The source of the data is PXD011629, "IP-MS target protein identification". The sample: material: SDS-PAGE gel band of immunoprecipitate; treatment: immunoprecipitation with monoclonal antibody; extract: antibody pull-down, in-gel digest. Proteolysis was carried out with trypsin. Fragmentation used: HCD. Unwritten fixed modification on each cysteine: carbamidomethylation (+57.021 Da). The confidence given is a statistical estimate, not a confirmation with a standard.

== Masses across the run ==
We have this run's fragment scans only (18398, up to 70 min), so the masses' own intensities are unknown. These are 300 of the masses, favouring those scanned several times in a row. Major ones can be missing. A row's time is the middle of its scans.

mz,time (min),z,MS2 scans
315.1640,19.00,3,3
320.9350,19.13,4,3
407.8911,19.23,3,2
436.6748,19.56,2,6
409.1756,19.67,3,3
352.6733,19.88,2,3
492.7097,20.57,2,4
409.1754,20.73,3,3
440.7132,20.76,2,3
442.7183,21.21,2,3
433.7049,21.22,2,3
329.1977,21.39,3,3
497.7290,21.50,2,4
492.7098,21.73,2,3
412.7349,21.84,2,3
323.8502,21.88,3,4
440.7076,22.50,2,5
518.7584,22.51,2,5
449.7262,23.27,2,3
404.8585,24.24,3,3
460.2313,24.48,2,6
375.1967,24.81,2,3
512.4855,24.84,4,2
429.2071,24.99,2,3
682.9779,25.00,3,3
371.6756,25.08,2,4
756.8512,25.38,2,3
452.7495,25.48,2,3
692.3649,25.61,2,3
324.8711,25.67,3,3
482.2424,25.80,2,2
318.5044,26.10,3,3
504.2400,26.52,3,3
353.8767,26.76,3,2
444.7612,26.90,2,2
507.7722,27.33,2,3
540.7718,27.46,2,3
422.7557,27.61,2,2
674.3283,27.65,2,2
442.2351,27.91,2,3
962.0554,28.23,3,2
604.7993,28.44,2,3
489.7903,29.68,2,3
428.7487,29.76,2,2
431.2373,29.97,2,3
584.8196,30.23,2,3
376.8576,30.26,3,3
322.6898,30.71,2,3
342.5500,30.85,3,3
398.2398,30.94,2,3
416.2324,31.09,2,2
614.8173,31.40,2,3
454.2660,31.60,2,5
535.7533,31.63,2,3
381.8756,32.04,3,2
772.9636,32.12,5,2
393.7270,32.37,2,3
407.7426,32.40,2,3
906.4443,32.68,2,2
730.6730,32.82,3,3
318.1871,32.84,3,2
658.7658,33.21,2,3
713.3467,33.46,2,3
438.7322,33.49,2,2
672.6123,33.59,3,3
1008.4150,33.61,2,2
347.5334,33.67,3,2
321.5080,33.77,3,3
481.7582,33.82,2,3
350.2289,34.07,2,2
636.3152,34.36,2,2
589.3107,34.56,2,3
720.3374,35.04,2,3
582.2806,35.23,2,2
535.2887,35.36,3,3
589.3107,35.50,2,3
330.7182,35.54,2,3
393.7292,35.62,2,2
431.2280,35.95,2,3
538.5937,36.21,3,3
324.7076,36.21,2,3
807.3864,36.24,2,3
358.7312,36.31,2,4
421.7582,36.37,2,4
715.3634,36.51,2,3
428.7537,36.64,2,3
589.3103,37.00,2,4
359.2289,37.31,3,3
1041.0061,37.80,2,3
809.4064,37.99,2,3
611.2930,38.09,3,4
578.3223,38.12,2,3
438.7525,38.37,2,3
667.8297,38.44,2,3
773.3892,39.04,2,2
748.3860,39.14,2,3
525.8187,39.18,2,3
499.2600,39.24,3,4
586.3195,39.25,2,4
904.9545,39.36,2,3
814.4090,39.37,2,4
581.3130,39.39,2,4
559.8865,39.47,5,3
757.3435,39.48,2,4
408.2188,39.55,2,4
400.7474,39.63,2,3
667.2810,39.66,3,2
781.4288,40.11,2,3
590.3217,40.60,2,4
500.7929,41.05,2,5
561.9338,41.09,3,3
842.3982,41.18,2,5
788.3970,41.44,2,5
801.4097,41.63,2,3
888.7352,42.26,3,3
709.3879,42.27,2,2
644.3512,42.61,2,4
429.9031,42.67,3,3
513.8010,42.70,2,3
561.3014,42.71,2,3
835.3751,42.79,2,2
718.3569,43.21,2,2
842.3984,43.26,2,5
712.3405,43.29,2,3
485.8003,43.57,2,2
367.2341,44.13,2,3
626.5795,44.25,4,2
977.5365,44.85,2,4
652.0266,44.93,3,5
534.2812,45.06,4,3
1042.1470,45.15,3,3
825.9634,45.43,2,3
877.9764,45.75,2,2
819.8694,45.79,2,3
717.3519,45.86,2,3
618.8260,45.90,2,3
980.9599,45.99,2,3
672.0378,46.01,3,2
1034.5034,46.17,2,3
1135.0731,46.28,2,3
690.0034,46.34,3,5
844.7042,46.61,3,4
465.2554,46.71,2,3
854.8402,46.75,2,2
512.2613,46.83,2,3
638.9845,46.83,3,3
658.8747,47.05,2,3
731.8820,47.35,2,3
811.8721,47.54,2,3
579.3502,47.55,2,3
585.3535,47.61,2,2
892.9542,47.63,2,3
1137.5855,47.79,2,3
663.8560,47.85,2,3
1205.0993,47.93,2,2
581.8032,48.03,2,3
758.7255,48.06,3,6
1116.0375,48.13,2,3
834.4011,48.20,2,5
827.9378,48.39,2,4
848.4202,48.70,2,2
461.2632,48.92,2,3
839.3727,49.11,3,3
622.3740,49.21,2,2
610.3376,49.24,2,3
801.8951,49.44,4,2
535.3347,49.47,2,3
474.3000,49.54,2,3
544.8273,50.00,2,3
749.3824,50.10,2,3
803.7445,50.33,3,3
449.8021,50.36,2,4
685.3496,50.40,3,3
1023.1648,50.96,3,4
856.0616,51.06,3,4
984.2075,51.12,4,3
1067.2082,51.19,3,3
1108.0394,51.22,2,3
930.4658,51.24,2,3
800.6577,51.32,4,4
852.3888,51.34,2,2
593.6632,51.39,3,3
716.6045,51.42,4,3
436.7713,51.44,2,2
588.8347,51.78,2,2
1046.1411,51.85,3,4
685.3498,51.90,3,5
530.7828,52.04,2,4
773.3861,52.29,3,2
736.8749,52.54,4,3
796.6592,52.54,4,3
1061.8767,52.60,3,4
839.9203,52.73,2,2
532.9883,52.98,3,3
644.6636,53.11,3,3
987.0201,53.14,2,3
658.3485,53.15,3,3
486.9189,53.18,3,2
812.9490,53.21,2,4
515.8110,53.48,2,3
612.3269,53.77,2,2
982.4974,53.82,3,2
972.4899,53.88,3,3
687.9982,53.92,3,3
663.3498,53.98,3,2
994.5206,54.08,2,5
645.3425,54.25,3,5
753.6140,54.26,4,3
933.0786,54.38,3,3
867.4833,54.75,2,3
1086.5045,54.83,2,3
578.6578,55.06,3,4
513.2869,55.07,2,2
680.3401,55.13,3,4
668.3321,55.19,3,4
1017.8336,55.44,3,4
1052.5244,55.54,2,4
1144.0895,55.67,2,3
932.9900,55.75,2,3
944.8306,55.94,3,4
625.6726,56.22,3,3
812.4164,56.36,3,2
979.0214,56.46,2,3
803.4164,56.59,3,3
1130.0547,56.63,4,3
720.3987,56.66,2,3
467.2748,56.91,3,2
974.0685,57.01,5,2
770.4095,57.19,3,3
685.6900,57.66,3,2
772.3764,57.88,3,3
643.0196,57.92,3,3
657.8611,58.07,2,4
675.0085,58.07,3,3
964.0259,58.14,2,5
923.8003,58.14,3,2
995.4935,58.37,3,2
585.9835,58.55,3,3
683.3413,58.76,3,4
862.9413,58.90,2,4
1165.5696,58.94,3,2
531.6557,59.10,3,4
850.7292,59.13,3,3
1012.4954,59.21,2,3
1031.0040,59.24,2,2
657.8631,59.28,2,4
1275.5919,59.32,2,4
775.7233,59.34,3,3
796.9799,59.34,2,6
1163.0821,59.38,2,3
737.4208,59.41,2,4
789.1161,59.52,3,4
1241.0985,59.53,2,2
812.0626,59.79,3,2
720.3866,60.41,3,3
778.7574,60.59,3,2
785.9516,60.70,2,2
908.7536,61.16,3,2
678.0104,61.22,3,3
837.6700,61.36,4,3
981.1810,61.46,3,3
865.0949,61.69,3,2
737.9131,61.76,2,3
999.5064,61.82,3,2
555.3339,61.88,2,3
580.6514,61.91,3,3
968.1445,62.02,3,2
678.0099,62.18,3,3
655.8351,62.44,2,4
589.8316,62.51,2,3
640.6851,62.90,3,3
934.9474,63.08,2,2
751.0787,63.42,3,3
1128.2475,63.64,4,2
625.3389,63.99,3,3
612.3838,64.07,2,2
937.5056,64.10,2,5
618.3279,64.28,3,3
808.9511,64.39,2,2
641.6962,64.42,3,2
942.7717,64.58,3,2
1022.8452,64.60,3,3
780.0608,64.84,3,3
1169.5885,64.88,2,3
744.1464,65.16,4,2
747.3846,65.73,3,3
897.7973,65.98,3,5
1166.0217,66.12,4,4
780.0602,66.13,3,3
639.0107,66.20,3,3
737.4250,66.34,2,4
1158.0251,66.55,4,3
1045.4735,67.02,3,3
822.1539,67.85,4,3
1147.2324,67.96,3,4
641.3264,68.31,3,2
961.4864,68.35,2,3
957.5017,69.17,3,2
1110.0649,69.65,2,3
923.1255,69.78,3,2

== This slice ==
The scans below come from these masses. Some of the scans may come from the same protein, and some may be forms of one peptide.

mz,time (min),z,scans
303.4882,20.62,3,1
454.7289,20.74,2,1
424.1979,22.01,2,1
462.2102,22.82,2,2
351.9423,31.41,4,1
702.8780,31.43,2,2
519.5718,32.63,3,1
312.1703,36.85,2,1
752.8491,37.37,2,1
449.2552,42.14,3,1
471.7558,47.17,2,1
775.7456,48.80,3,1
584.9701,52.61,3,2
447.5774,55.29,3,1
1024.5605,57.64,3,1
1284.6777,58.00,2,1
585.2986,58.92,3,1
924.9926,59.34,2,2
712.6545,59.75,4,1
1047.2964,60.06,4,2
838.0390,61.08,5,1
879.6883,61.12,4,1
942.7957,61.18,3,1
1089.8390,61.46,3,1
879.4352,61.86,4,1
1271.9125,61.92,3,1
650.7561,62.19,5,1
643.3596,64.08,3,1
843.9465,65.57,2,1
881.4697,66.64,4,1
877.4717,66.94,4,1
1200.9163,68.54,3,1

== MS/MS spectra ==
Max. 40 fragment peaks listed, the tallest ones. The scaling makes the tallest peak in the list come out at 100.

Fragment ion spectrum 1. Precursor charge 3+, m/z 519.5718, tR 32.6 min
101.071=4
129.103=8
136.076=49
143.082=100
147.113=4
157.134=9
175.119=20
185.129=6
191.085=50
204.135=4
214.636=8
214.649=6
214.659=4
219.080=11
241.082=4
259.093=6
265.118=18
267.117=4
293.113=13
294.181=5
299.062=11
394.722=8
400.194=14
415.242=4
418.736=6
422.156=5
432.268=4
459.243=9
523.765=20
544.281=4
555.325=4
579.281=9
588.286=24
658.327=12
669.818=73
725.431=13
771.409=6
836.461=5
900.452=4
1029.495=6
Annotated peaks: 669.818 [y10 2+], 191.085 [a2], 136.076 [Imm-Y], 588.286 [y9 2+], 175.119 [y1], 523.765 [y8 2+], 265.118 [internal-YE-CO], 293.113 [internal-YE], 658.327 [y5-NH3], 219.080 [b2], 459.243 [y7 2+], 579.281 [y9-H2O 2+], 394.722 [y6 2+], 1029.495 [y8-NH3], 771.409 [y6-NH3], 259.093 [internal-EE], 422.156 [internal-YEE], 241.082 [internal-EE-H2O], 415.242 [y3-NH3], 900.452 [y7-NH3], 544.281 [y4-NH3], 432.268 [y3]
Possible identities:
1) SMYEEEINETRR | 99%

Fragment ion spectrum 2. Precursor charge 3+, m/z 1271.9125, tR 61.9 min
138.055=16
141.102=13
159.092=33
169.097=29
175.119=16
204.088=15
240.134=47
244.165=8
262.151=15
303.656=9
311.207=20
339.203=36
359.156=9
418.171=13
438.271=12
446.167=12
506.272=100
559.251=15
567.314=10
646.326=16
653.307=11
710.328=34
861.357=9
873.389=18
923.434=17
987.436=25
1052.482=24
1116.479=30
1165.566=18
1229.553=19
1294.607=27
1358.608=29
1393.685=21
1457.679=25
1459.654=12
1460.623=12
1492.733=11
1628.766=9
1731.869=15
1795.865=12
Annotated peaks: 506.272 [y4], 240.134 [internal-APA], 339.203 [internal-PAAV], 710.328 [y6], 159.092 [Imm-W], 1116.479 [y9], 169.097 [internal-AP], 1358.608 [y11], 1294.607 [y11-CH4SO], 987.436 [y8], 1457.679 [y12], 1052.482 [y9-CH4SO], 1229.553 [y10], 873.389 [y7], 1165.566 [y10-CH4SO], 923.434 [y8-CH4SO], 175.119 [y1], 646.326 [y6-CH4SO], 262.151 [y2], 559.251 [b5], 1731.869 [y16-CH4SO], 141.102 [internal-AP-CO], 418.171 [a4], 1795.865 [y16], 438.271 [internal-PAAVV], 446.167 [b4], 1492.733 [y13-CH4SO], 653.307 [y5], 567.314 [internal-PAAVVE], 359.156 [internal-TEQ]
Possible identities:
1) GSDWLGDQDAIHYMTEQAPAAVVELENYGM[Oxidation]PFSR | 90%

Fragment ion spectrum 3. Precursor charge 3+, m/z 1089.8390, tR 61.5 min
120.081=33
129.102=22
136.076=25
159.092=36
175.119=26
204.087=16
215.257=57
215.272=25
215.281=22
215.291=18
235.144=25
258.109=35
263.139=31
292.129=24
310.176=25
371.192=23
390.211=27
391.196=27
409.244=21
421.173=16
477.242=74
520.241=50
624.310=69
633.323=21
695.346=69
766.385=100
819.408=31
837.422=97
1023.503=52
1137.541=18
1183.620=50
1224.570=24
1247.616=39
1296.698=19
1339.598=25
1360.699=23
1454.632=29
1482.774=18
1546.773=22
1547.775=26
Annotated peaks: 766.385 [y7], 837.422 [y8], 477.242 [y4], 695.346 [y6], 624.310 [y5], 1023.503 [y9], 159.092 [Imm-W], 120.081 [Imm-F], 819.408 [y8-H2O], 1454.632 [y13], 390.211 [y3], 175.119 [y1], 1339.598 [y12], 1224.570 [y11], 292.129 [internal-SGF], 1137.541 [y10]
Possible identities:
1) LTQSSGFFGNLSM[Oxidation]VTNLDDSNWAAAFSSQR | 90%

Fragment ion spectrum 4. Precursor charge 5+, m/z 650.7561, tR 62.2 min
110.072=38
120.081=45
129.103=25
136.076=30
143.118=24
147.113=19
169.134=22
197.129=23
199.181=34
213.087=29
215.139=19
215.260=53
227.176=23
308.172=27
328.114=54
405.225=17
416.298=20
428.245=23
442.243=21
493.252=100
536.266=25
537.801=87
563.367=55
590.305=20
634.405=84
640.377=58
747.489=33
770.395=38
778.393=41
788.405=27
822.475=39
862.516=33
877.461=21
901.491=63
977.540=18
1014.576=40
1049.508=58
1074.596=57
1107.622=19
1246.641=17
Annotated peaks: 493.252 [b5], 537.801 [y9 2+], 634.405 [y5], 901.491 [b9], 1074.596 [y9], 563.367 [y4], 328.114 [internal-DPD], 120.081 [Imm-F], 1014.576 [b10], 110.072 [Imm-H], 770.395 [b8-H2O], 199.181 [internal-LL-CO], 747.489 [y6], 862.516 [y7], 213.087 [internal-DP], 788.405 [b8], 308.172 [b3], 536.266 [internal-PVAHM], 129.103 [y1-H2O], 143.118 [a2], 197.129 [internal-PV], 227.176 [internal-LL], 169.134 [internal-PV-CO], 442.243 [b9-H2O 2+], 590.305 [b6], 416.298 [y3], 215.139 [internal-TL], 147.113 [y1], 977.540 [y8], 1246.641 [y11], 405.225 [internal-PVAH]
Possible identities:
1) AVHANPPTLLLPVAHMLEVGDPDDLAFLRK | 99%

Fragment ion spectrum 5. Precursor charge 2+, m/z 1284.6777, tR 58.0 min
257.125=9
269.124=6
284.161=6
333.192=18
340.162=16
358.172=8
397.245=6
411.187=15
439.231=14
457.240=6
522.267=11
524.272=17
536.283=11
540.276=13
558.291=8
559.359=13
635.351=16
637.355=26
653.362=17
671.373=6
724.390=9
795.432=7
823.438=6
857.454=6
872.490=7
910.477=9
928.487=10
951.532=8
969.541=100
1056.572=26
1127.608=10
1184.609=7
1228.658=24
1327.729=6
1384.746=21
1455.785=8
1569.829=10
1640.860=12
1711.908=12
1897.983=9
Annotated peaks: 969.541 [y8], 637.355 [internal-PPTDLI], 1056.572 [y9], 1228.658 [y11], 1384.746 [y13], 333.192 [y2], 524.272 [internal-PPTDL], 653.362 [b7-H2O], 340.162 [b4-H2O], 411.187 [internal-PPTD], 439.231 [b5-H2O], 540.276 [b6-H2O], 559.359 [y4], 1711.908 [y17], 1640.860 [y16], 1127.608 [y10], 1569.829 [y15], 928.487 [b9], 910.477 [b9-H2O], 257.125 [b3], 1897.983 [y18], 1455.785 [y14], 558.291 [b6], 358.172 [b4], 951.532 [y8-H2O], 872.490 [y7], 1184.609 [b12], 457.240 [b5], 857.454 [b8], 671.373 [b7], 1327.729 [y12]
Possible identities:
1) AGQTVTIWAANAGVTASPPTDLIWK | 99%

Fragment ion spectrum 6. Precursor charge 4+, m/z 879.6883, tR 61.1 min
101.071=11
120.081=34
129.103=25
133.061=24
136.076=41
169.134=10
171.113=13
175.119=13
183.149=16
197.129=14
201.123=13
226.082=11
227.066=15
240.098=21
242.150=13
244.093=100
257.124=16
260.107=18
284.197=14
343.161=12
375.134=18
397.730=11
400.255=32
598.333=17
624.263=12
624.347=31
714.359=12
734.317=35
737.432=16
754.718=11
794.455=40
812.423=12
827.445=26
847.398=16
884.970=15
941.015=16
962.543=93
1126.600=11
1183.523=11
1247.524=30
Annotated peaks: 244.093 [b2], 136.076 [Imm-Y], 624.347 [y5], 129.103 [y1-H2O], 375.134 [b3], 941.015 [y16 2+], 737.432 [y6], 227.066 [b2-NH3], 343.161 [internal-LND], 101.071 [Imm-Q], 226.082 [b2-H2O]
Possible identities:
1) DQMQQQLNDYEQLLDVKLALDM[Oxidation]EISAYRK with an M+1 precursor | 55%

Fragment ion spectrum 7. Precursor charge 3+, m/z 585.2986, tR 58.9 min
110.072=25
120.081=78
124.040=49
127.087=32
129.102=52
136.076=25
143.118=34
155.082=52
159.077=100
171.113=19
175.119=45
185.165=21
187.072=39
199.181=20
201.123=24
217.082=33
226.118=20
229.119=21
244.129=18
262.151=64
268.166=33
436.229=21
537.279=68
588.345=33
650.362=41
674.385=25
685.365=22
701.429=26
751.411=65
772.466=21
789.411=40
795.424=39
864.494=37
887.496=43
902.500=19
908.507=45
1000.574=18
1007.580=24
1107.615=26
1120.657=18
Annotated peaks: 159.077 [a2], 120.081 [Imm-F], 537.279 [y4], 751.411 [y6], 175.119 [y1], 650.362 [y5], 187.072 [b2], 864.494 [y7], 1107.615 [y9], 436.229 [y3]
Possible identities:
1) N[Deamidated]ASEMIDKLTLTFNR | 95%

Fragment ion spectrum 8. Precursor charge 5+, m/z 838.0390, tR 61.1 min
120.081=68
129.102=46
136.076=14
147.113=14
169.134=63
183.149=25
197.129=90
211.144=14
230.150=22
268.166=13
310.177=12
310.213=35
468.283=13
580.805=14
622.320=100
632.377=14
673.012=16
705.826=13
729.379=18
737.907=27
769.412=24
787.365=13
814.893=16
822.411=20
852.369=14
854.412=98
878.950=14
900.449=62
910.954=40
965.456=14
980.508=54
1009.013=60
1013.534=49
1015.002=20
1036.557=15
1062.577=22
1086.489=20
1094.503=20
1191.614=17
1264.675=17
Annotated peaks: 622.320 [y5], 854.412 [y15 2+], 197.129 [internal-PV], 120.081 [Imm-F], 169.134 [internal-PV-CO], 900.449 [b9], 1009.013 [y18 2+], 980.508 [b19 2+], 1013.534 [b10], 129.102 [y1-H2O], 910.954 [y16 2+], 310.213 [internal-IPV], 183.149 [a2], 769.412 [b8], 230.150 [internal-TK], 822.411 [y15-CH4SO 2+], 673.012 [y18 3+], 211.144 [b2], 136.076 [Imm-Y], 147.113 [y1], 878.950 [y16-CH4SO 2+], 268.166 [b3], 705.826 [y12 2+], 468.283 [b5], 310.177 [y2]
Possible identities:
1) LPGISETAMIFAGVDVTKEPIPVLPTVHYNM[Oxidation]GGIPTNYK | 90%

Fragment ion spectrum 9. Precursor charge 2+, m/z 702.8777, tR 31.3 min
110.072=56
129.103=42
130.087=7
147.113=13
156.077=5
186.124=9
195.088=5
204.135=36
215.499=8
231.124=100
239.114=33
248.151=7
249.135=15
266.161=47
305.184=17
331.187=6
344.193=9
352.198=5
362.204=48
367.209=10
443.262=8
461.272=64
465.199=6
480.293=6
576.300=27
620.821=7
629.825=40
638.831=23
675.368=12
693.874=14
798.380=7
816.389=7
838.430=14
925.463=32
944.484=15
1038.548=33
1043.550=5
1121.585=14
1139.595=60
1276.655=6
Annotated peaks: 461.272 [y5], 1139.595 [y11], 110.072 [Imm-H], 362.204 [y4], 266.161 [b2], 129.103 [y1-H2O], 629.825 [b12 2+], 204.135 [y2], 239.114 [internal-HT], 1038.548 [y10], 925.463 [y9], 576.300 [y6], 638.831 [y12 2+], 305.184 [y3], 944.484 [b8], 249.135 [b2-NH3], 693.874 [p-H2O 2+], 838.430 [y8], 1121.585 [y11-H2O], 147.113 [y1], 675.368 [y7], 367.209 [b3], 344.193 [y4-H2O], 186.124 [y2-H2O], 443.262 [y5-H2O], 130.087 [y1-NH3], 248.151 [b2-H2O], 620.821 [b12-H2O 2+], 1276.655 [y12], 465.199 [internal-SYVD], 480.293 [b4], 1043.550 [b9], 352.198 [internal-HTL]
Possible identities:
1) KHTLSYVDVGTGK | 99%

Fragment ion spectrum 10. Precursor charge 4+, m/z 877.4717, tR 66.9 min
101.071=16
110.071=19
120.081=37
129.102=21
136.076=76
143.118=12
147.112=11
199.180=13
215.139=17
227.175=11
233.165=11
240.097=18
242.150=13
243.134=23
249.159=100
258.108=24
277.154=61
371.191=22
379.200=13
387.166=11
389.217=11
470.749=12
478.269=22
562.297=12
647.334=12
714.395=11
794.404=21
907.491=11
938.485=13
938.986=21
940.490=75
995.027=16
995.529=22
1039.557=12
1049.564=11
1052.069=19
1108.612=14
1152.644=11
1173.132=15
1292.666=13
Annotated peaks: 249.159 [a2], 136.076 [Imm-Y], 940.490 [y8], 277.154 [b2], 120.081 [Imm-F], 258.108 [internal-EQ], 243.134 [internal-LE], 371.191 [internal-LEQ], 478.269 [y4], 995.529 [y17 2+ iso1], 794.404 [b6], 938.986 [y16 2+ iso1], 129.102 [y1-H2O], 110.071 [Imm-H], 240.097 [internal-EQ-H2O], 215.139 [internal-IT], 995.027 [y17 2+], 101.071 [Imm-Q], 938.485 [y16 2+], 199.180 [internal-IL-CO], 379.200 [y3], 242.150 [internal-LQ], 1039.557 [y9], 562.297 [internal-PEHVV], 470.749 [y8 2+], 647.334 [b5], 227.175 [internal-IL], 389.217 [internal-QFL], 714.395 [y6], 1152.644 [y10], 147.112 [y1], 907.491 [b7]
Possible identities:
1) YILEQFLQQELLINITEHELVPEHVVMTK | 99%

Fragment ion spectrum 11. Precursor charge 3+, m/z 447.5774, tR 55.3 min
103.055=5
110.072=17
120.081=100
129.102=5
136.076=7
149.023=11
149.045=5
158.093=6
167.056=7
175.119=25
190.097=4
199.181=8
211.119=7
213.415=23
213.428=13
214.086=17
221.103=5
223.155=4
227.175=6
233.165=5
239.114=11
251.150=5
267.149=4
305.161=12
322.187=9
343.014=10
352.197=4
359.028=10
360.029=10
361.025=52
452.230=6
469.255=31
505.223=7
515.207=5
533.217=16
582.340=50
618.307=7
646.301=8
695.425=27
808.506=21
Annotated peaks: 120.081 [Imm-F], 582.340 [y4], 469.255 [y3], 695.425 [y5], 175.119 [y1], 808.506 [y6], 110.072 [Imm-H], 533.217 [b4], 305.161 [y2-NH3], 239.114 [internal-TH], 322.187 [y2], 646.301 [b5], 199.181 [internal-LI-CO], 211.119 [internal-TH-CO], 618.307 [a5], 505.223 [a4], 227.175 [internal-LI], 452.230 [y3-NH3], 158.093 [y1-NH3], 221.103 [internal-TH-H2O], 515.207 [b4-H2O], 251.150 [internal-HL], 223.155 [internal-HL-CO], 352.197 [internal-THL]
Possible identities:
1) FM[Oxidation]THLILFFR | 99%

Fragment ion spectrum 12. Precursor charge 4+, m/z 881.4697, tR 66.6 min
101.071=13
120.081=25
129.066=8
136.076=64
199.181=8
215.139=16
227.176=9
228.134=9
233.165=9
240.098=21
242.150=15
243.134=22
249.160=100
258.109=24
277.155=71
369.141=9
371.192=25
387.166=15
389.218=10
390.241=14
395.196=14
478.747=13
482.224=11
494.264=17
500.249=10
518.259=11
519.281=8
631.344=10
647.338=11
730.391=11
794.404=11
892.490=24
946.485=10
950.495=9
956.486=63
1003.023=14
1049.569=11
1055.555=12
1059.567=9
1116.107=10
Against scan 10, this peptide measures about 15.99 Da heavier. Recurring here: scan 10's b2, b5 and b6. Shifted by that mass, divided by the ion's charge: that scan's y3 to 395.196, y4 to 494.264, y6 to 730.391, y8 to 956.486, y8 2+ to 478.747.
Annotated peaks: 249.160 [a2], 277.155 [b2], 136.076 [Imm-Y], 956.486 [y8], 120.081 [Imm-F], 371.192 [internal-LEQ], 258.109 [internal-EQ], 892.490 [y8-CH4SO], 243.134 [internal-LE], 240.098 [internal-EQ-H2O], 494.264 [y4], 215.139 [internal-IT], 242.150 [internal-LQ], 1003.023 [y17 2+], 395.196 [y3], 390.241 [b3], 478.747 [y8 2+], 101.071 [Imm-Q], 1055.555 [y9], 730.391 [y6], 647.338 [b5], 518.259 [internal-LEQF], 794.404 [b6], 389.218 [internal-QFL], 946.485 [y16 2+], 1116.107 [y19 2+], 227.176 [internal-IL], 1059.567 [y18 2+], 228.134 [internal-IN], 199.181 [internal-IL-CO], 519.281 [b4]
Possible identities:
1) YILEQFLQQELLINITEHELVPEHVVM[Oxidation]TK | 99%

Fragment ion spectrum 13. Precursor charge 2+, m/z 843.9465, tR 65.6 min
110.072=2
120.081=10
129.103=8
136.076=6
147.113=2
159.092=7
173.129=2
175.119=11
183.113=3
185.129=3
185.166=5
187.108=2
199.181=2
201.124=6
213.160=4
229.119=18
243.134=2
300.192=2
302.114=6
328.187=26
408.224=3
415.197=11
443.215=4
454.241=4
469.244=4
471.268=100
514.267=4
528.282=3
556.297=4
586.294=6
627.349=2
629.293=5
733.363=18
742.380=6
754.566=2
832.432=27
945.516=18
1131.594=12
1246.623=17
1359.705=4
Annotated peaks: 471.268 [y4], 832.432 [y7], 328.187 [b3], 229.119 [b2], 733.363 [y6], 945.516 [y8], 1246.623 [y10], 1131.594 [y9], 415.197 [internal-IDW], 175.119 [y1], 120.081 [Imm-F], 159.092 [Imm-W], 302.114 [internal-DW], 586.294 [y5], 742.380 [b6], 201.124 [a2], 185.166 [internal-VI-CO], 1359.705 [y11], 443.215 [internal-DVID], 514.267 [internal-VIDW], 454.241 [y4-NH3], 556.297 [b5], 213.160 [internal-VI], 528.282 [internal-IDWL], 300.192 [a3]
Possible identities:
1) IDVIDWLVFDPAQR | 99%

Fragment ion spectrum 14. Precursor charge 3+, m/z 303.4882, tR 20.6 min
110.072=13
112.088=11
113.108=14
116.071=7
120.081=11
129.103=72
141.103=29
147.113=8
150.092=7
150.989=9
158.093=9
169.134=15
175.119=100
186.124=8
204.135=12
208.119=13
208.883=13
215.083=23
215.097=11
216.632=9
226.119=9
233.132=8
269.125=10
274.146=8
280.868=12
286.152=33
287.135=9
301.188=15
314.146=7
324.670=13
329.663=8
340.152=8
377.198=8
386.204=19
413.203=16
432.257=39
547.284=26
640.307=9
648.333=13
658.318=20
Annotated peaks: 175.119 [y1], 432.257 [y3], 286.152 [y2-H2O], 547.284 [y4], 413.203 [b4-CH4SO], 324.670 [y5 2+], 208.119 [y3-NH3 2+], 648.333 [y5], 112.088 [Imm-R-NH3], 287.135 [y2-NH3], 216.632 [y3 2+], 158.093 [y1-NH3], 233.132 [a2], 274.146 [y4 2+]
Possible identities:
1) M[Oxidation]LTDKER | 99%

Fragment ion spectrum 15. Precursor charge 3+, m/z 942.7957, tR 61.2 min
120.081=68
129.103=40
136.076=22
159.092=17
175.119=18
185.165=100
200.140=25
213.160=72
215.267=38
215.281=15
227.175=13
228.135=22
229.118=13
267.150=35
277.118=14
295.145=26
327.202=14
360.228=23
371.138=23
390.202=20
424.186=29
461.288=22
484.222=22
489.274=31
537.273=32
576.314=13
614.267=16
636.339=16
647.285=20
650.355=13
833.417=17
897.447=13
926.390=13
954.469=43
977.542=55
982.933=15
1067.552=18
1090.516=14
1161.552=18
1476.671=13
Annotated peaks: 185.165 [a2], 213.160 [b2], 120.081 [Imm-F], 129.103 [y1-H2O], 537.273 [internal-IFFE], 424.186 [internal-FFE], 360.228 [b3], 461.288 [y3], 390.202 [internal-FEL], 1161.552 [y9], 159.092 [Imm-W], 833.417 [y6], 636.339 [b5], 982.933 [y16 2+], 1090.516 [y8], 926.390 [y15 2+], 576.314 [y4]
Possible identities:
1) VIFFELILDNM[Oxidation]GEQAQEQEDWKK | 90%

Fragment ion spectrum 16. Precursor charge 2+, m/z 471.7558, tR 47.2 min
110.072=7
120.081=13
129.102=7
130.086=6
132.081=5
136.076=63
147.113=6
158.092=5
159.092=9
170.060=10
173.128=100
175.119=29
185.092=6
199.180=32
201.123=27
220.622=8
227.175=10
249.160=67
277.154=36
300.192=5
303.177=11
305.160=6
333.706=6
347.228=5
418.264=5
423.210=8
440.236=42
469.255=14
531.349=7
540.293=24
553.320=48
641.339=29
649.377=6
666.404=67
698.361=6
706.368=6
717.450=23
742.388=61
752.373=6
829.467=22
Annotated peaks: 173.128 [a2], 742.388 [y6], 175.119 [y1], 641.339 [y5], 201.123 [b2], 540.293 [y4], 469.255 [y3], 120.081 [Imm-F], 305.160 [y2-NH3], 158.092 [y1-NH3]
Possible identities:
1) SLTTAFFR | 99%

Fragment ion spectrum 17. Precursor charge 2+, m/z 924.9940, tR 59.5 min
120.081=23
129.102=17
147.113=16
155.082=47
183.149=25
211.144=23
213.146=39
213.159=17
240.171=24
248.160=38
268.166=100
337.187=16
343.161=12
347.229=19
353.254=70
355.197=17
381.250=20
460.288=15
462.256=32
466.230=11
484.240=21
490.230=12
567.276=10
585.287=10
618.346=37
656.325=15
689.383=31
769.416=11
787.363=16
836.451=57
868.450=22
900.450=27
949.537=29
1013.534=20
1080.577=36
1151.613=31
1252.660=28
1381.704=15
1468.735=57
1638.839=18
Against scan 8, this peptide measures about 2337.19 Da lighter. Recurring here: that scan's b2, b3, b8, b9, b10 and y1.
Annotated peaks: 268.166 [b3], 353.254 [a4], 836.451 [y8], 1468.735 [y14], 155.082 [internal-PG], 248.160 [y2], 618.346 [y6], 1080.577 [y10], 462.256 [y4], 1151.613 [y11], 689.383 [y7], 949.537 [y9], 1252.660 [y12], 900.450 [b9], 183.149 [a2], 240.171 [a3], 120.081 [Imm-F], 211.144 [b2], 868.450 [y17 2+], 484.240 [internal-PGISE], 381.250 [b4], 1013.534 [b10], 347.229 [y3], 1638.839 [y16], 355.197 [internal-PGIS], 129.102 [y1-H2O], 147.113 [y1], 1381.704 [y13], 343.161 [internal-AGVD], 769.416 [b8], 585.287 [internal-PGISET]
Possible identities:
1) LPGISETAMIFAGVDVTK | 99%

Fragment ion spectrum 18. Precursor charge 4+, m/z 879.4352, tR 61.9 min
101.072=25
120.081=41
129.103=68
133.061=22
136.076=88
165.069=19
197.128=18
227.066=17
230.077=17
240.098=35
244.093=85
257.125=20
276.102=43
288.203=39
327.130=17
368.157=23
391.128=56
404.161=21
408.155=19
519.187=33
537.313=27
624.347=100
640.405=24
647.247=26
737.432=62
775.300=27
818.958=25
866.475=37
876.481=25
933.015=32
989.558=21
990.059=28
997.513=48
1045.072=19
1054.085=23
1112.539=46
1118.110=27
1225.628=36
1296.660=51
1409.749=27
Annotated peaks: 624.347 [y5], 136.076 [Imm-Y], 244.093 [b2], 129.103 [y1-H2O], 737.432 [y6], 391.128 [b3], 1296.660 [y11], 997.513 [y8], 1112.539 [y9], 276.102 [internal-QM[Oxidation]], 866.475 [y7], 1225.628 [y10], 519.187 [b4], 933.015 [y16 2+], 990.059 [y17 2+ iso1], 537.313 [y4], 1409.749 [y12], 1118.110 [y19 2+], 775.300 [b6], 647.247 [b5], 101.072 [Imm-Q], 876.481 [y15 2+], 818.958 [y14 2+], 404.161 [internal-QM[Oxidation]Q], 989.558 [y17 2+], 257.125 [internal-QQ], 1045.072 [y18-NH3 2+], 227.066 [b2-NH3], 327.130 [b3-CH4SO], 230.077 [internal-ND]
Possible identities:
1) DQM[Oxidation]QQQLNDYEQLLDVKLALDMEISAYRK | 99%

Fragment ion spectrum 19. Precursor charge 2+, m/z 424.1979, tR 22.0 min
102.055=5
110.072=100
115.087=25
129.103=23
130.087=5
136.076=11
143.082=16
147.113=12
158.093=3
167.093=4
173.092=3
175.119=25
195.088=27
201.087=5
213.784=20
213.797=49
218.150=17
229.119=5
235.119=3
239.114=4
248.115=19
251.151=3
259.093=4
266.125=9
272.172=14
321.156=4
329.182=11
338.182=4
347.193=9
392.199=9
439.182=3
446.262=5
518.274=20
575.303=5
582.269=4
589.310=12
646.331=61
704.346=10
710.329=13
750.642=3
Annotated peaks: 110.072 [Imm-H], 646.331 [y6-CH4SO], 195.088 [b2], 175.119 [y1], 518.274 [y4-CH4SO], 248.115 [b3-H2O], 710.329 [y6], 589.310 [y5-CH4SO], 136.076 [Imm-Y], 392.199 [p-CH4SO 2+], 266.125 [b3], 321.156 [y2-NH3], 167.093 [a2], 338.182 [y2], 582.269 [y4], 158.093 [y1-NH3]
Possible identities:
1) HGAPM[Oxidation]YR | 99%
Further peaks fit a co-eluting peptide: AAEEVEAK/2 at m/z 423.71, with 143.082 [b2], 147.113 [y1], 218.150 [y2], 347.193 [y3], 446.262 [y4], 575.303 [y5], 704.346 [y6]

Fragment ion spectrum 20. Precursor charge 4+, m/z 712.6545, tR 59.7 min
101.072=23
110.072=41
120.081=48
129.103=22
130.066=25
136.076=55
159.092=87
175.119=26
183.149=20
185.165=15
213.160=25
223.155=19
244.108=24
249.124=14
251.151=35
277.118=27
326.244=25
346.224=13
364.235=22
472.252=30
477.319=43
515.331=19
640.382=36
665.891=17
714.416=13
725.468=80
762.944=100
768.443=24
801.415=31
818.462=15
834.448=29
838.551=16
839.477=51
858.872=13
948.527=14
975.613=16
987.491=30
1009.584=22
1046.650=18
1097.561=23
Annotated peaks: 762.944 [y13 2+], 159.092 [Imm-W], 725.468 [y6], 136.076 [Imm-Y], 839.477 [b7], 120.081 [Imm-F], 477.319 [b4], 110.072 [Imm-H], 640.382 [b5], 251.151 [b2], 175.119 [y1], 768.443 [b6], 244.108 [internal-GW], 101.072 [Imm-Q], 364.235 [b3], 1009.584 [b9], 223.155 [a2], 515.331 [y4], 1046.650 [y9], 665.891 [y11 2+], 975.613 [y8], 838.551 [y7], 818.462 [y14-NH3 2+], 948.527 [y16 2+], 714.416 [y12 2+], 346.224 [b3-H2O]
Possible identities:
1) HLLLYQALGWQPPHFAHLPLLLNR | 99%

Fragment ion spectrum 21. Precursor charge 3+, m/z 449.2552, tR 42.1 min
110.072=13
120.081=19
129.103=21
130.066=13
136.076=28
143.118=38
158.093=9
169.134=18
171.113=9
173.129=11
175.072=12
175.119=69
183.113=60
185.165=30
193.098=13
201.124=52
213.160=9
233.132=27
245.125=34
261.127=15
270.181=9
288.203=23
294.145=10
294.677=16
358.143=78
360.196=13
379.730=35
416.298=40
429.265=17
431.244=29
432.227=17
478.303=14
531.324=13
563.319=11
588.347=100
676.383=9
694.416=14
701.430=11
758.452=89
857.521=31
Annotated peaks: 588.347 [y5], 758.452 [y7], 358.143 [b3-H2O], 175.119 [y1], 201.124 [a2], 416.298 [y3], 143.118 [internal-GI-CO], 379.730 [y7 2+], 857.521 [y8], 185.165 [internal-LV-CO], 233.132 [internal-M[Oxidation]L-CO], 288.203 [y2], 429.265 [y8 2+], 294.677 [y5 2+], 261.127 [internal-M[Oxidation]L], 694.416 [b7-CH4SO], 360.196 [internal-VM[Oxidation]L], 531.324 [y4], 701.430 [y6], 213.160 [internal-LV], 158.093 [y1-NH3], 270.181 [internal-LVG], 171.113 [internal-GI]
Possible identities:
1) EVM[Oxidation]LVGIGDKIR | 99%

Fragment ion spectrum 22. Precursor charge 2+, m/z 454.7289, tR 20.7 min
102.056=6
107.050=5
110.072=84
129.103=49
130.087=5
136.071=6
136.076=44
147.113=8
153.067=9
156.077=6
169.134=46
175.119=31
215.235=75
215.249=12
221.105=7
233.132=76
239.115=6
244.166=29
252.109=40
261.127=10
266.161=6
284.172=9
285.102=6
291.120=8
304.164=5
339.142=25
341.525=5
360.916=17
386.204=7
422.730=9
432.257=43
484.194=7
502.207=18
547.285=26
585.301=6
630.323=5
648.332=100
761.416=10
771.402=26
Same neutral mass as scan 14, at another charge and at about the same time. The peaks in common include scan 14's y1, y3, y4 and y5.
Annotated peaks: 648.332 [y5], 233.132 [a2], 432.257 [y3], 175.119 [y1], 547.285 [y4], 261.127 [b2], 761.416 [y6], 422.730 [p-CH4SO 2+], 102.056 [Imm-E], 630.323 [y5-H2O], 304.164 [y2]
Possible identities:
1) M[Oxidation]LTDKER | 99%

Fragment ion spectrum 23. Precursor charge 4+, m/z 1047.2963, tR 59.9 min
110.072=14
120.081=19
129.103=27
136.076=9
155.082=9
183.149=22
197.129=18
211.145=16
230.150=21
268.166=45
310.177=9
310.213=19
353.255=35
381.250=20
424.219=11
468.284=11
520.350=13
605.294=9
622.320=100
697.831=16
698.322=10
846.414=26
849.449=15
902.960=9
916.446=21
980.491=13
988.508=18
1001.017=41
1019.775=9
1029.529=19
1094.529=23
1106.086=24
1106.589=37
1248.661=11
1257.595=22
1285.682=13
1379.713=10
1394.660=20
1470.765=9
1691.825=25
Same neutral mass as scan 8, in a different charge state. A modification may sit on another residue here, which would move the fragments between the two sites. Recurring here: scan 8's b2, b3, b5, y2 and y5.
Annotated peaks: 622.320 [y5], 268.166 [b3], 1001.017 [y18 2+], 1106.589 [y20 2+ iso1], 353.255 [a4], 129.103 [y1-H2O], 846.414 [y15 2+], 1691.825 [y15], 1106.086 [y20 2+], 1094.529 [y10], 1257.595 [y11], 183.149 [a2], 230.150 [internal-TK], 916.446 [b9], 381.250 [b4], 1394.660 [y12], 310.213 [internal-IPV], 120.081 [Imm-F], 1029.529 [b10], 197.129 [internal-PV], 988.508 [b19 2+], 211.145 [b2], 697.831 [y12 2+], 849.449 [y8], 110.072 [Imm-H], 520.350 [internal-PIPVL], 980.491 [y9], 424.219 [y3], 468.284 [b5], 902.960 [y16 2+], 605.294 [y5-NH3], 310.177 [y2], 155.082 [internal-PG], 136.076 [Imm-Y]
Possible identities:
1) LPGISETAM[Oxidation]IFAGVDVTKEPIPVLPTVHYNMGGIPTNYK | 90%

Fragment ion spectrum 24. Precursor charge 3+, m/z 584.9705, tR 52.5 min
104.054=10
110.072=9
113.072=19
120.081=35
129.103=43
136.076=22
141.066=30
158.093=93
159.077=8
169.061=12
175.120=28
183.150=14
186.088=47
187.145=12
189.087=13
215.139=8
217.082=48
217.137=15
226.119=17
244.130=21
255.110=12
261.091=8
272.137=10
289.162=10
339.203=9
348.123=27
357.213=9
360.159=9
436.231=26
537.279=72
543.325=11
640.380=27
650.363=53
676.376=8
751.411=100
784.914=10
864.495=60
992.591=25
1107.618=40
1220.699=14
Relative to scan 7, this peptide measures about 0.98 Da lighter. Shared peaks include that scan's y1, y3, y4, y5, y6, y7 and y9. Shifted by that mass: scan 7's b2 to 186.088.
Annotated peaks: 751.411 [y6], 158.093 [a2], 537.279 [y4], 864.495 [y7], 650.363 [y5], 217.082 [internal-SE], 186.088 [b2], 1107.618 [y9], 120.081 [Imm-F], 141.066 [internal-AS-H2O], 175.120 [y1], 348.123 [internal-SEM], 436.231 [y3], 992.591 [y8], 244.130 [internal-DK], 1220.699 [y10], 189.087 [internal-SE-CO], 169.061 [b2-NH3], 187.145 [internal-LT-CO], 255.110 [b3-H2O], 104.054 [Imm-M], 289.162 [y2], 272.137 [y2-NH3], 360.159 [internal-MID], 357.213 [internal-IDK], 676.376 [y11 2+], 215.139 [internal-LT], 261.091 [internal-EM], 159.077 [internal-AS]
Possible identities:
1) NASEMIDKLTLTFNR | 99%

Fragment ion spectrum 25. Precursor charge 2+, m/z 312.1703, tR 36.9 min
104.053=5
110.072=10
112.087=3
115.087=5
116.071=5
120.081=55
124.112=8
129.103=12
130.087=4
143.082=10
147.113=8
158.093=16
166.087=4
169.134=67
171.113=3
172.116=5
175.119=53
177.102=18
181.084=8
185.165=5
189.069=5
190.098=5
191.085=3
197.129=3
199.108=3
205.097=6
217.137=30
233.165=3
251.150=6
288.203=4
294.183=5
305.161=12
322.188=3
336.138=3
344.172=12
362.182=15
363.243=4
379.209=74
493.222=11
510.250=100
Annotated peaks: none
Possible identities: unidentified

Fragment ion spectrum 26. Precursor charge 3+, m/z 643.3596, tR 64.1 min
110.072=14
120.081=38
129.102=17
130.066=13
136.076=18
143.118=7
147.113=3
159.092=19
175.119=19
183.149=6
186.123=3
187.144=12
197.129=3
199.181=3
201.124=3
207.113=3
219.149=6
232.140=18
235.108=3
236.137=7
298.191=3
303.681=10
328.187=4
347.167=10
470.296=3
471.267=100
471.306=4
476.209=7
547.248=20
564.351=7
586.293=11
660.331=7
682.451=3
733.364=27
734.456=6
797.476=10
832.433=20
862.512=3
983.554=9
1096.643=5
Against scan 13, this peptide measures about 241.18 Da heavier. Shared peaks include scan 13's y1, y4, y5, y6 and y7. Moved by the same mass: that scan's b2 to 470.296 (b4 here), b5 to 797.476 (b7 here), b6 to 983.554 (b8 here).
Annotated peaks: 471.267 [y4], 120.081 [Imm-F], 733.364 [y6], 832.433 [y7], 175.119 [y1], 159.092 [Imm-W], 586.293 [y5], 797.476 [b7], 983.554 [b8], 236.137 [y4 2+], 1096.643 [b9], 328.187 [internal-IDV], 682.451 [b6], 470.296 [b4]
Possible identities:
1) LKIDVIDWLVFDPAQR | 99%

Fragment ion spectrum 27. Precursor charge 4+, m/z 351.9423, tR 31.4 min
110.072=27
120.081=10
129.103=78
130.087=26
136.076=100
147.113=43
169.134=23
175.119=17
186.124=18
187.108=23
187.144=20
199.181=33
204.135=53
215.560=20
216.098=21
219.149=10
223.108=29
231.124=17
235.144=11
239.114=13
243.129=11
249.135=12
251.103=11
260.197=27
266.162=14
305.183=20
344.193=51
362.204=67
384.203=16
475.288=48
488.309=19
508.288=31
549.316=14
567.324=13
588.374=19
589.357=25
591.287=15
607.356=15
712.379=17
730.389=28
Same neutral mass as scan 9, at another charge and at about the same time. The peaks in common include that scan's b2, y1, y2, y3 and y4.
Annotated peaks: 136.076 [Imm-Y], 129.103 [y1-H2O], 362.204 [y4], 204.135 [y2], 344.193 [y4-H2O], 147.113 [y1], 223.108 [internal-SY-CO], 730.389 [b6], 110.072 [Imm-H], 130.087 [y1-NH3], 187.108 [y2-NH3], 216.098 [internal-GTG], 305.183 [y3], 186.124 [y2-H2O], 712.379 [b6-H2O], 266.162 [b2], 549.316 [b5-H2O], 239.114 [internal-HT], 567.324 [b5], 249.135 [b2-NH3], 251.103 [internal-SY]
Possible identities:
1) KHTLSYVDVGTGK | 99%

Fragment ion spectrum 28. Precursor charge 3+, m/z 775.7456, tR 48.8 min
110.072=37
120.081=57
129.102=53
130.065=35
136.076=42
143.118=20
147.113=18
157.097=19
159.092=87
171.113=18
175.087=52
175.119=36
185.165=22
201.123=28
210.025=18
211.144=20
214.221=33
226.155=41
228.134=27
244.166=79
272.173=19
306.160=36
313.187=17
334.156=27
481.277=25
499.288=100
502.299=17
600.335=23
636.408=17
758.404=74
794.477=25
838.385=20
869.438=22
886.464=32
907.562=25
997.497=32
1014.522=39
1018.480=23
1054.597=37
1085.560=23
Annotated peaks: 499.288 [y5], 159.092 [Imm-W], 244.166 [y2], 758.404 [y8], 129.102 [y1-H2O], 226.155 [y2-H2O], 1014.522 [y10], 1054.597 [b10], 886.464 [y9], 997.497 [y10-NH3], 794.477 [b8], 907.562 [b9], 481.277 [y5-H2O], 1085.560 [y11], 600.335 [y6], 869.438 [y9-NH3], 211.144 [internal-PL], 143.118 [internal-GL-CO], 157.097 [b3 2+], 147.113 [y1], 171.113 [internal-GL], 313.187 [b3], 636.408 [b6]
Possible identities:
1) SPKPLLTGLM[Oxidation]WAQQGTTPGTPK | 99%

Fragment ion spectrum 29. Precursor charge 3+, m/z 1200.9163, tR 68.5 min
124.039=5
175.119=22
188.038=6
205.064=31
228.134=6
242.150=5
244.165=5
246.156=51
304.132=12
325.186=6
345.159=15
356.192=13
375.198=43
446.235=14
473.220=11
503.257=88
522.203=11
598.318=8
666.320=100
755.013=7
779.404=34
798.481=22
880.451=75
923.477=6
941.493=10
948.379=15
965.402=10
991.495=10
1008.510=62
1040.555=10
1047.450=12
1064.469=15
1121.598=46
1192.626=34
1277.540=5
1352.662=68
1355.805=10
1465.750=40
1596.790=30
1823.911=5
Annotated peaks: 666.320 [y6], 503.257 [y5], 880.451 [y8], 1352.662 [y12], 1008.510 [y9], 246.156 [y2], 1121.598 [y10], 375.198 [y3], 1465.750 [y13], 1192.626 [y11], 779.404 [y7], 205.064 [b2], 1596.790 [y14], 175.119 [y1], 345.159 [internal-LCA], 1064.469 [b9], 948.379 [b8-NH3], 446.235 [y4], 356.192 [internal-LQN], 1047.450 [b9-NH3], 304.132 [b3], 522.203 [b4], 473.220 [internal-ETLE], 965.402 [b8], 228.134 [internal-NL], 242.150 [internal-LQ], 1823.911 [y16], 1277.540 [b11-NH3]
Possible identities:
1) GM[Oxidation]VW[Dioxidation]NTDLVETLELQNLMLCALQTIYGAEAR | 90%

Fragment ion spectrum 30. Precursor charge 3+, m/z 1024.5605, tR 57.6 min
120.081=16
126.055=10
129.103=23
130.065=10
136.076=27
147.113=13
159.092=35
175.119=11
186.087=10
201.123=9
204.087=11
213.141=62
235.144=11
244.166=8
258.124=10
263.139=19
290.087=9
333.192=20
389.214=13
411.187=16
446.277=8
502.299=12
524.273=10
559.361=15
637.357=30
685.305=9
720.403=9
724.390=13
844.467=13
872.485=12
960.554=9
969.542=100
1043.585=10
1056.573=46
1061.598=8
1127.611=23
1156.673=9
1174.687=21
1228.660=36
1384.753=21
Against scan 5, this peptide measures about 503.32 Da heavier. Shared peaks include that scan's y2, y4, y7, y8, y9, y10, y11 and y13. Shifted by that mass: that scan's b5 to 960.554 (b9 here), b6 to 1061.598 (b10 here), b7 to 1174.687 (b11 here).
Annotated peaks: 969.542 [y8], 1056.573 [y9], 1228.660 [y11], 159.092 [Imm-W], 637.357 [internal-PPTDLI], 136.076 [Imm-Y], 1127.611 [y10], 129.103 [y1-H2O], 1174.687 [b11], 1384.753 [y13], 333.192 [y2], 263.139 [b2], 411.187 [internal-PPTD], 559.361 [y4], 147.113 [y1], 844.467 [b16 2+], 872.485 [y7], 235.144 [a2], 524.273 [internal-PPTDL], 186.087 [internal-GQ], 258.124 [internal-WA], 1043.585 [b10-H2O], 960.554 [b9], 1156.673 [b11-H2O], 201.123 [internal-TV], 446.277 [y3], 1061.598 [b10]
Possible identities:
1) YVLKAGQTVTIWAANAGVTASPPTDLIWK | 99%

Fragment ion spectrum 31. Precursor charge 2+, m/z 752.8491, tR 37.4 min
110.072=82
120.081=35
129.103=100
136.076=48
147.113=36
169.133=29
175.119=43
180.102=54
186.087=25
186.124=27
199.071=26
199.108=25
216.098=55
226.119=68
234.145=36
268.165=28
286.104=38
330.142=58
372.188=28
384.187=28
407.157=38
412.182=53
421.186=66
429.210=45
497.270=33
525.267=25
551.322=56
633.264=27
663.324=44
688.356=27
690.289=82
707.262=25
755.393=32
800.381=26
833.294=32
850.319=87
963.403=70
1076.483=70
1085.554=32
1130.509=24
Annotated peaks: none
Possible identities: no reliable match

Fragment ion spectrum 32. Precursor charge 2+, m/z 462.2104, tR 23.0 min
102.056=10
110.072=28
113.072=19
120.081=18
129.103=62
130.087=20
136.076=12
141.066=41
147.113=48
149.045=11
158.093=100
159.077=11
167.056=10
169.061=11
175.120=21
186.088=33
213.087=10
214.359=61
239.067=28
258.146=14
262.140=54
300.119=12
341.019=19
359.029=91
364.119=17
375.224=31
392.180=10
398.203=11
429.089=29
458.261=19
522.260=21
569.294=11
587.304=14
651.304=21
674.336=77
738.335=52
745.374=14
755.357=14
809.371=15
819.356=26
Annotated peaks: 158.093 [a2], 674.336 [y6-CH4SO], 129.103 [y1-H2O], 262.140 [y2], 738.335 [y6], 147.113 [y1], 186.088 [b2], 375.224 [y3], 651.304 [y5], 522.260 [y4], 130.087 [y1-NH3], 458.261 [y4-CH4SO], 364.119 [internal-SEM[Oxidation]], 809.371 [y7], 587.304 [y5-CH4SO], 745.374 [y7-CH4SO], 169.061 [b2-NH3], 102.056 [Imm-E]
Possible identities:
1) NASEM[Oxidation]IDK | 99%

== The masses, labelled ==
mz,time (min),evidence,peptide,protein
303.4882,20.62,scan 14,M[Oxidation]LTDKER,LMNB1
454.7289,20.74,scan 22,M[Oxidation]LTDKER,LMNB1
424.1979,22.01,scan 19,HGAPM[Oxidation]YR,SLC35B2
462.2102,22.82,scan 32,NASEM[Oxidation]IDK,ATP5F1C
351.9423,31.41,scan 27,KHTLSYVDVGTGK,SDHA
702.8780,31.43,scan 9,KHTLSYVDVGTGK,SDHA
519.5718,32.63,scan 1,SMYEEEINETRR,LMNB1
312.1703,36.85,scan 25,not assigned,-
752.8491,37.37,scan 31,not assigned,-
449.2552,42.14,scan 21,EVM[Oxidation]LVGIGDKIR,ATP5F1C
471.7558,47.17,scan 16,SLTTAFFR,RAB27A (or a close relative)
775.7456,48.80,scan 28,SPKPLLTGLM[Oxidation]WAQQGTTPGTPK,MOGS
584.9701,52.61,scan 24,NASEMIDKLTLTFNR,ATP5F1C
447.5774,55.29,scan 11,FM[Oxidation]THLILFFR,NUP107
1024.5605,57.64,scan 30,YVLKAGQTVTIWAANAGVTASPPTDLIWK,LMNB1
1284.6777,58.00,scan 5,AGQTVTIWAANAGVTASPPTDLIWK,LMNB1
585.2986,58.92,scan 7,N[Deamidated]ASEMIDKLTLTFNR,ATP5F1C
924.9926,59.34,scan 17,LPGISETAMIFAGVDVTK,SDHA
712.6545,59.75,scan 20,HLLLYQALGWQPPHFAHLPLLLNR,EARS2
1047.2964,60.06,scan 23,LPGISETAM[Oxidation]IFAGVDVTKEPIPVLPTVHYNMGGIPTNYK,SDHA
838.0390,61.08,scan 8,LPGISETAMIFAGVDVTKEPIPVLPTVHYNM[Oxidation]GGIPTNYK,SDHA
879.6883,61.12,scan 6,DQMQQQLNDYEQLLDVKLALDM[Oxidation]EISAYRK with an M+1 precursor (uncertain),"LMNB1, if the peptide is right"
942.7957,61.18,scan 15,VIFFELILDNM[Oxidation]GEQAQEQEDWKK,TMED5
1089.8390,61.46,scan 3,LTQSSGFFGNLSM[Oxidation]VTNLDDSNWAAAFSSQR,NUP107
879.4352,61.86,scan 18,DQM[Oxidation]QQQLNDYEQLLDVKLALDMEISAYRK,LMNB1
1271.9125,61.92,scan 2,GSDWLGDQDAIHYMTEQAPAAVVELENYGM[Oxidation]PFSR,SDHA
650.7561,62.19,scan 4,AVHANPPTLLLPVAHMLEVGDPDDLAFLRK,MOGS
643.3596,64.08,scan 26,LKIDVIDWLVFDPAQR,NUP107
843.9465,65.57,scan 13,IDVIDWLVFDPAQR,NUP107
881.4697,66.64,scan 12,YILEQFLQQELLINITEHELVPEHVVM[Oxidation]TK,POLR2E
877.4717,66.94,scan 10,YILEQFLQQELLINITEHELVPEHVVMTK,POLR2E
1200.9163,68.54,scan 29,GM[Oxidation]VW[Dioxidation]NTDLVETLELQNLMLCALQTIYGAEAR,SDHA

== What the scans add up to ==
- Scans 1, 5, 14, 18, 22 and 30: 5 peptides of Lamin-B1 (LMNB1, P20700, Homo sapiens). These scans cover residues 210-221, 338-344, 351-379 and 488-516 of its 586 residues. Scan 6 may belong here too.
- Scans 2, 8, 9, 17, 23, 27 and 29: 5 peptides of Succinate dehydrogenase [ubiquinone] flavoprotein subunit, mitochondrial (SDHA, P31040, Homo sapiens). These scans cover residues 129-162, 380-418, 555-585 and 624-636 of its 664 residues.
- Scans 3, 11, 13 and 26: 4 peptides of Nuclear pore complex protein Nup107 (NUP107, P57740, Homo sapiens). These scans cover residues 89-118, 549-558 and 670-685 of its 925 residues.
- Scans 4 and 28: 2 peptides of Mannosyl-oligosaccharide glucosidase (MOGS, Q13724, Homo sapiens). These scans cover residues 111-132 and 507-536 of its 837 residues.
- Scans 7, 21, 24 and 32: 3 peptides of ATP synthase F(1) complex subunit gamma, mitochondrial (ATP5F1C, P36542, Homo sapiens). These scans cover residues 127-138 and 263-277 of its 298 residues.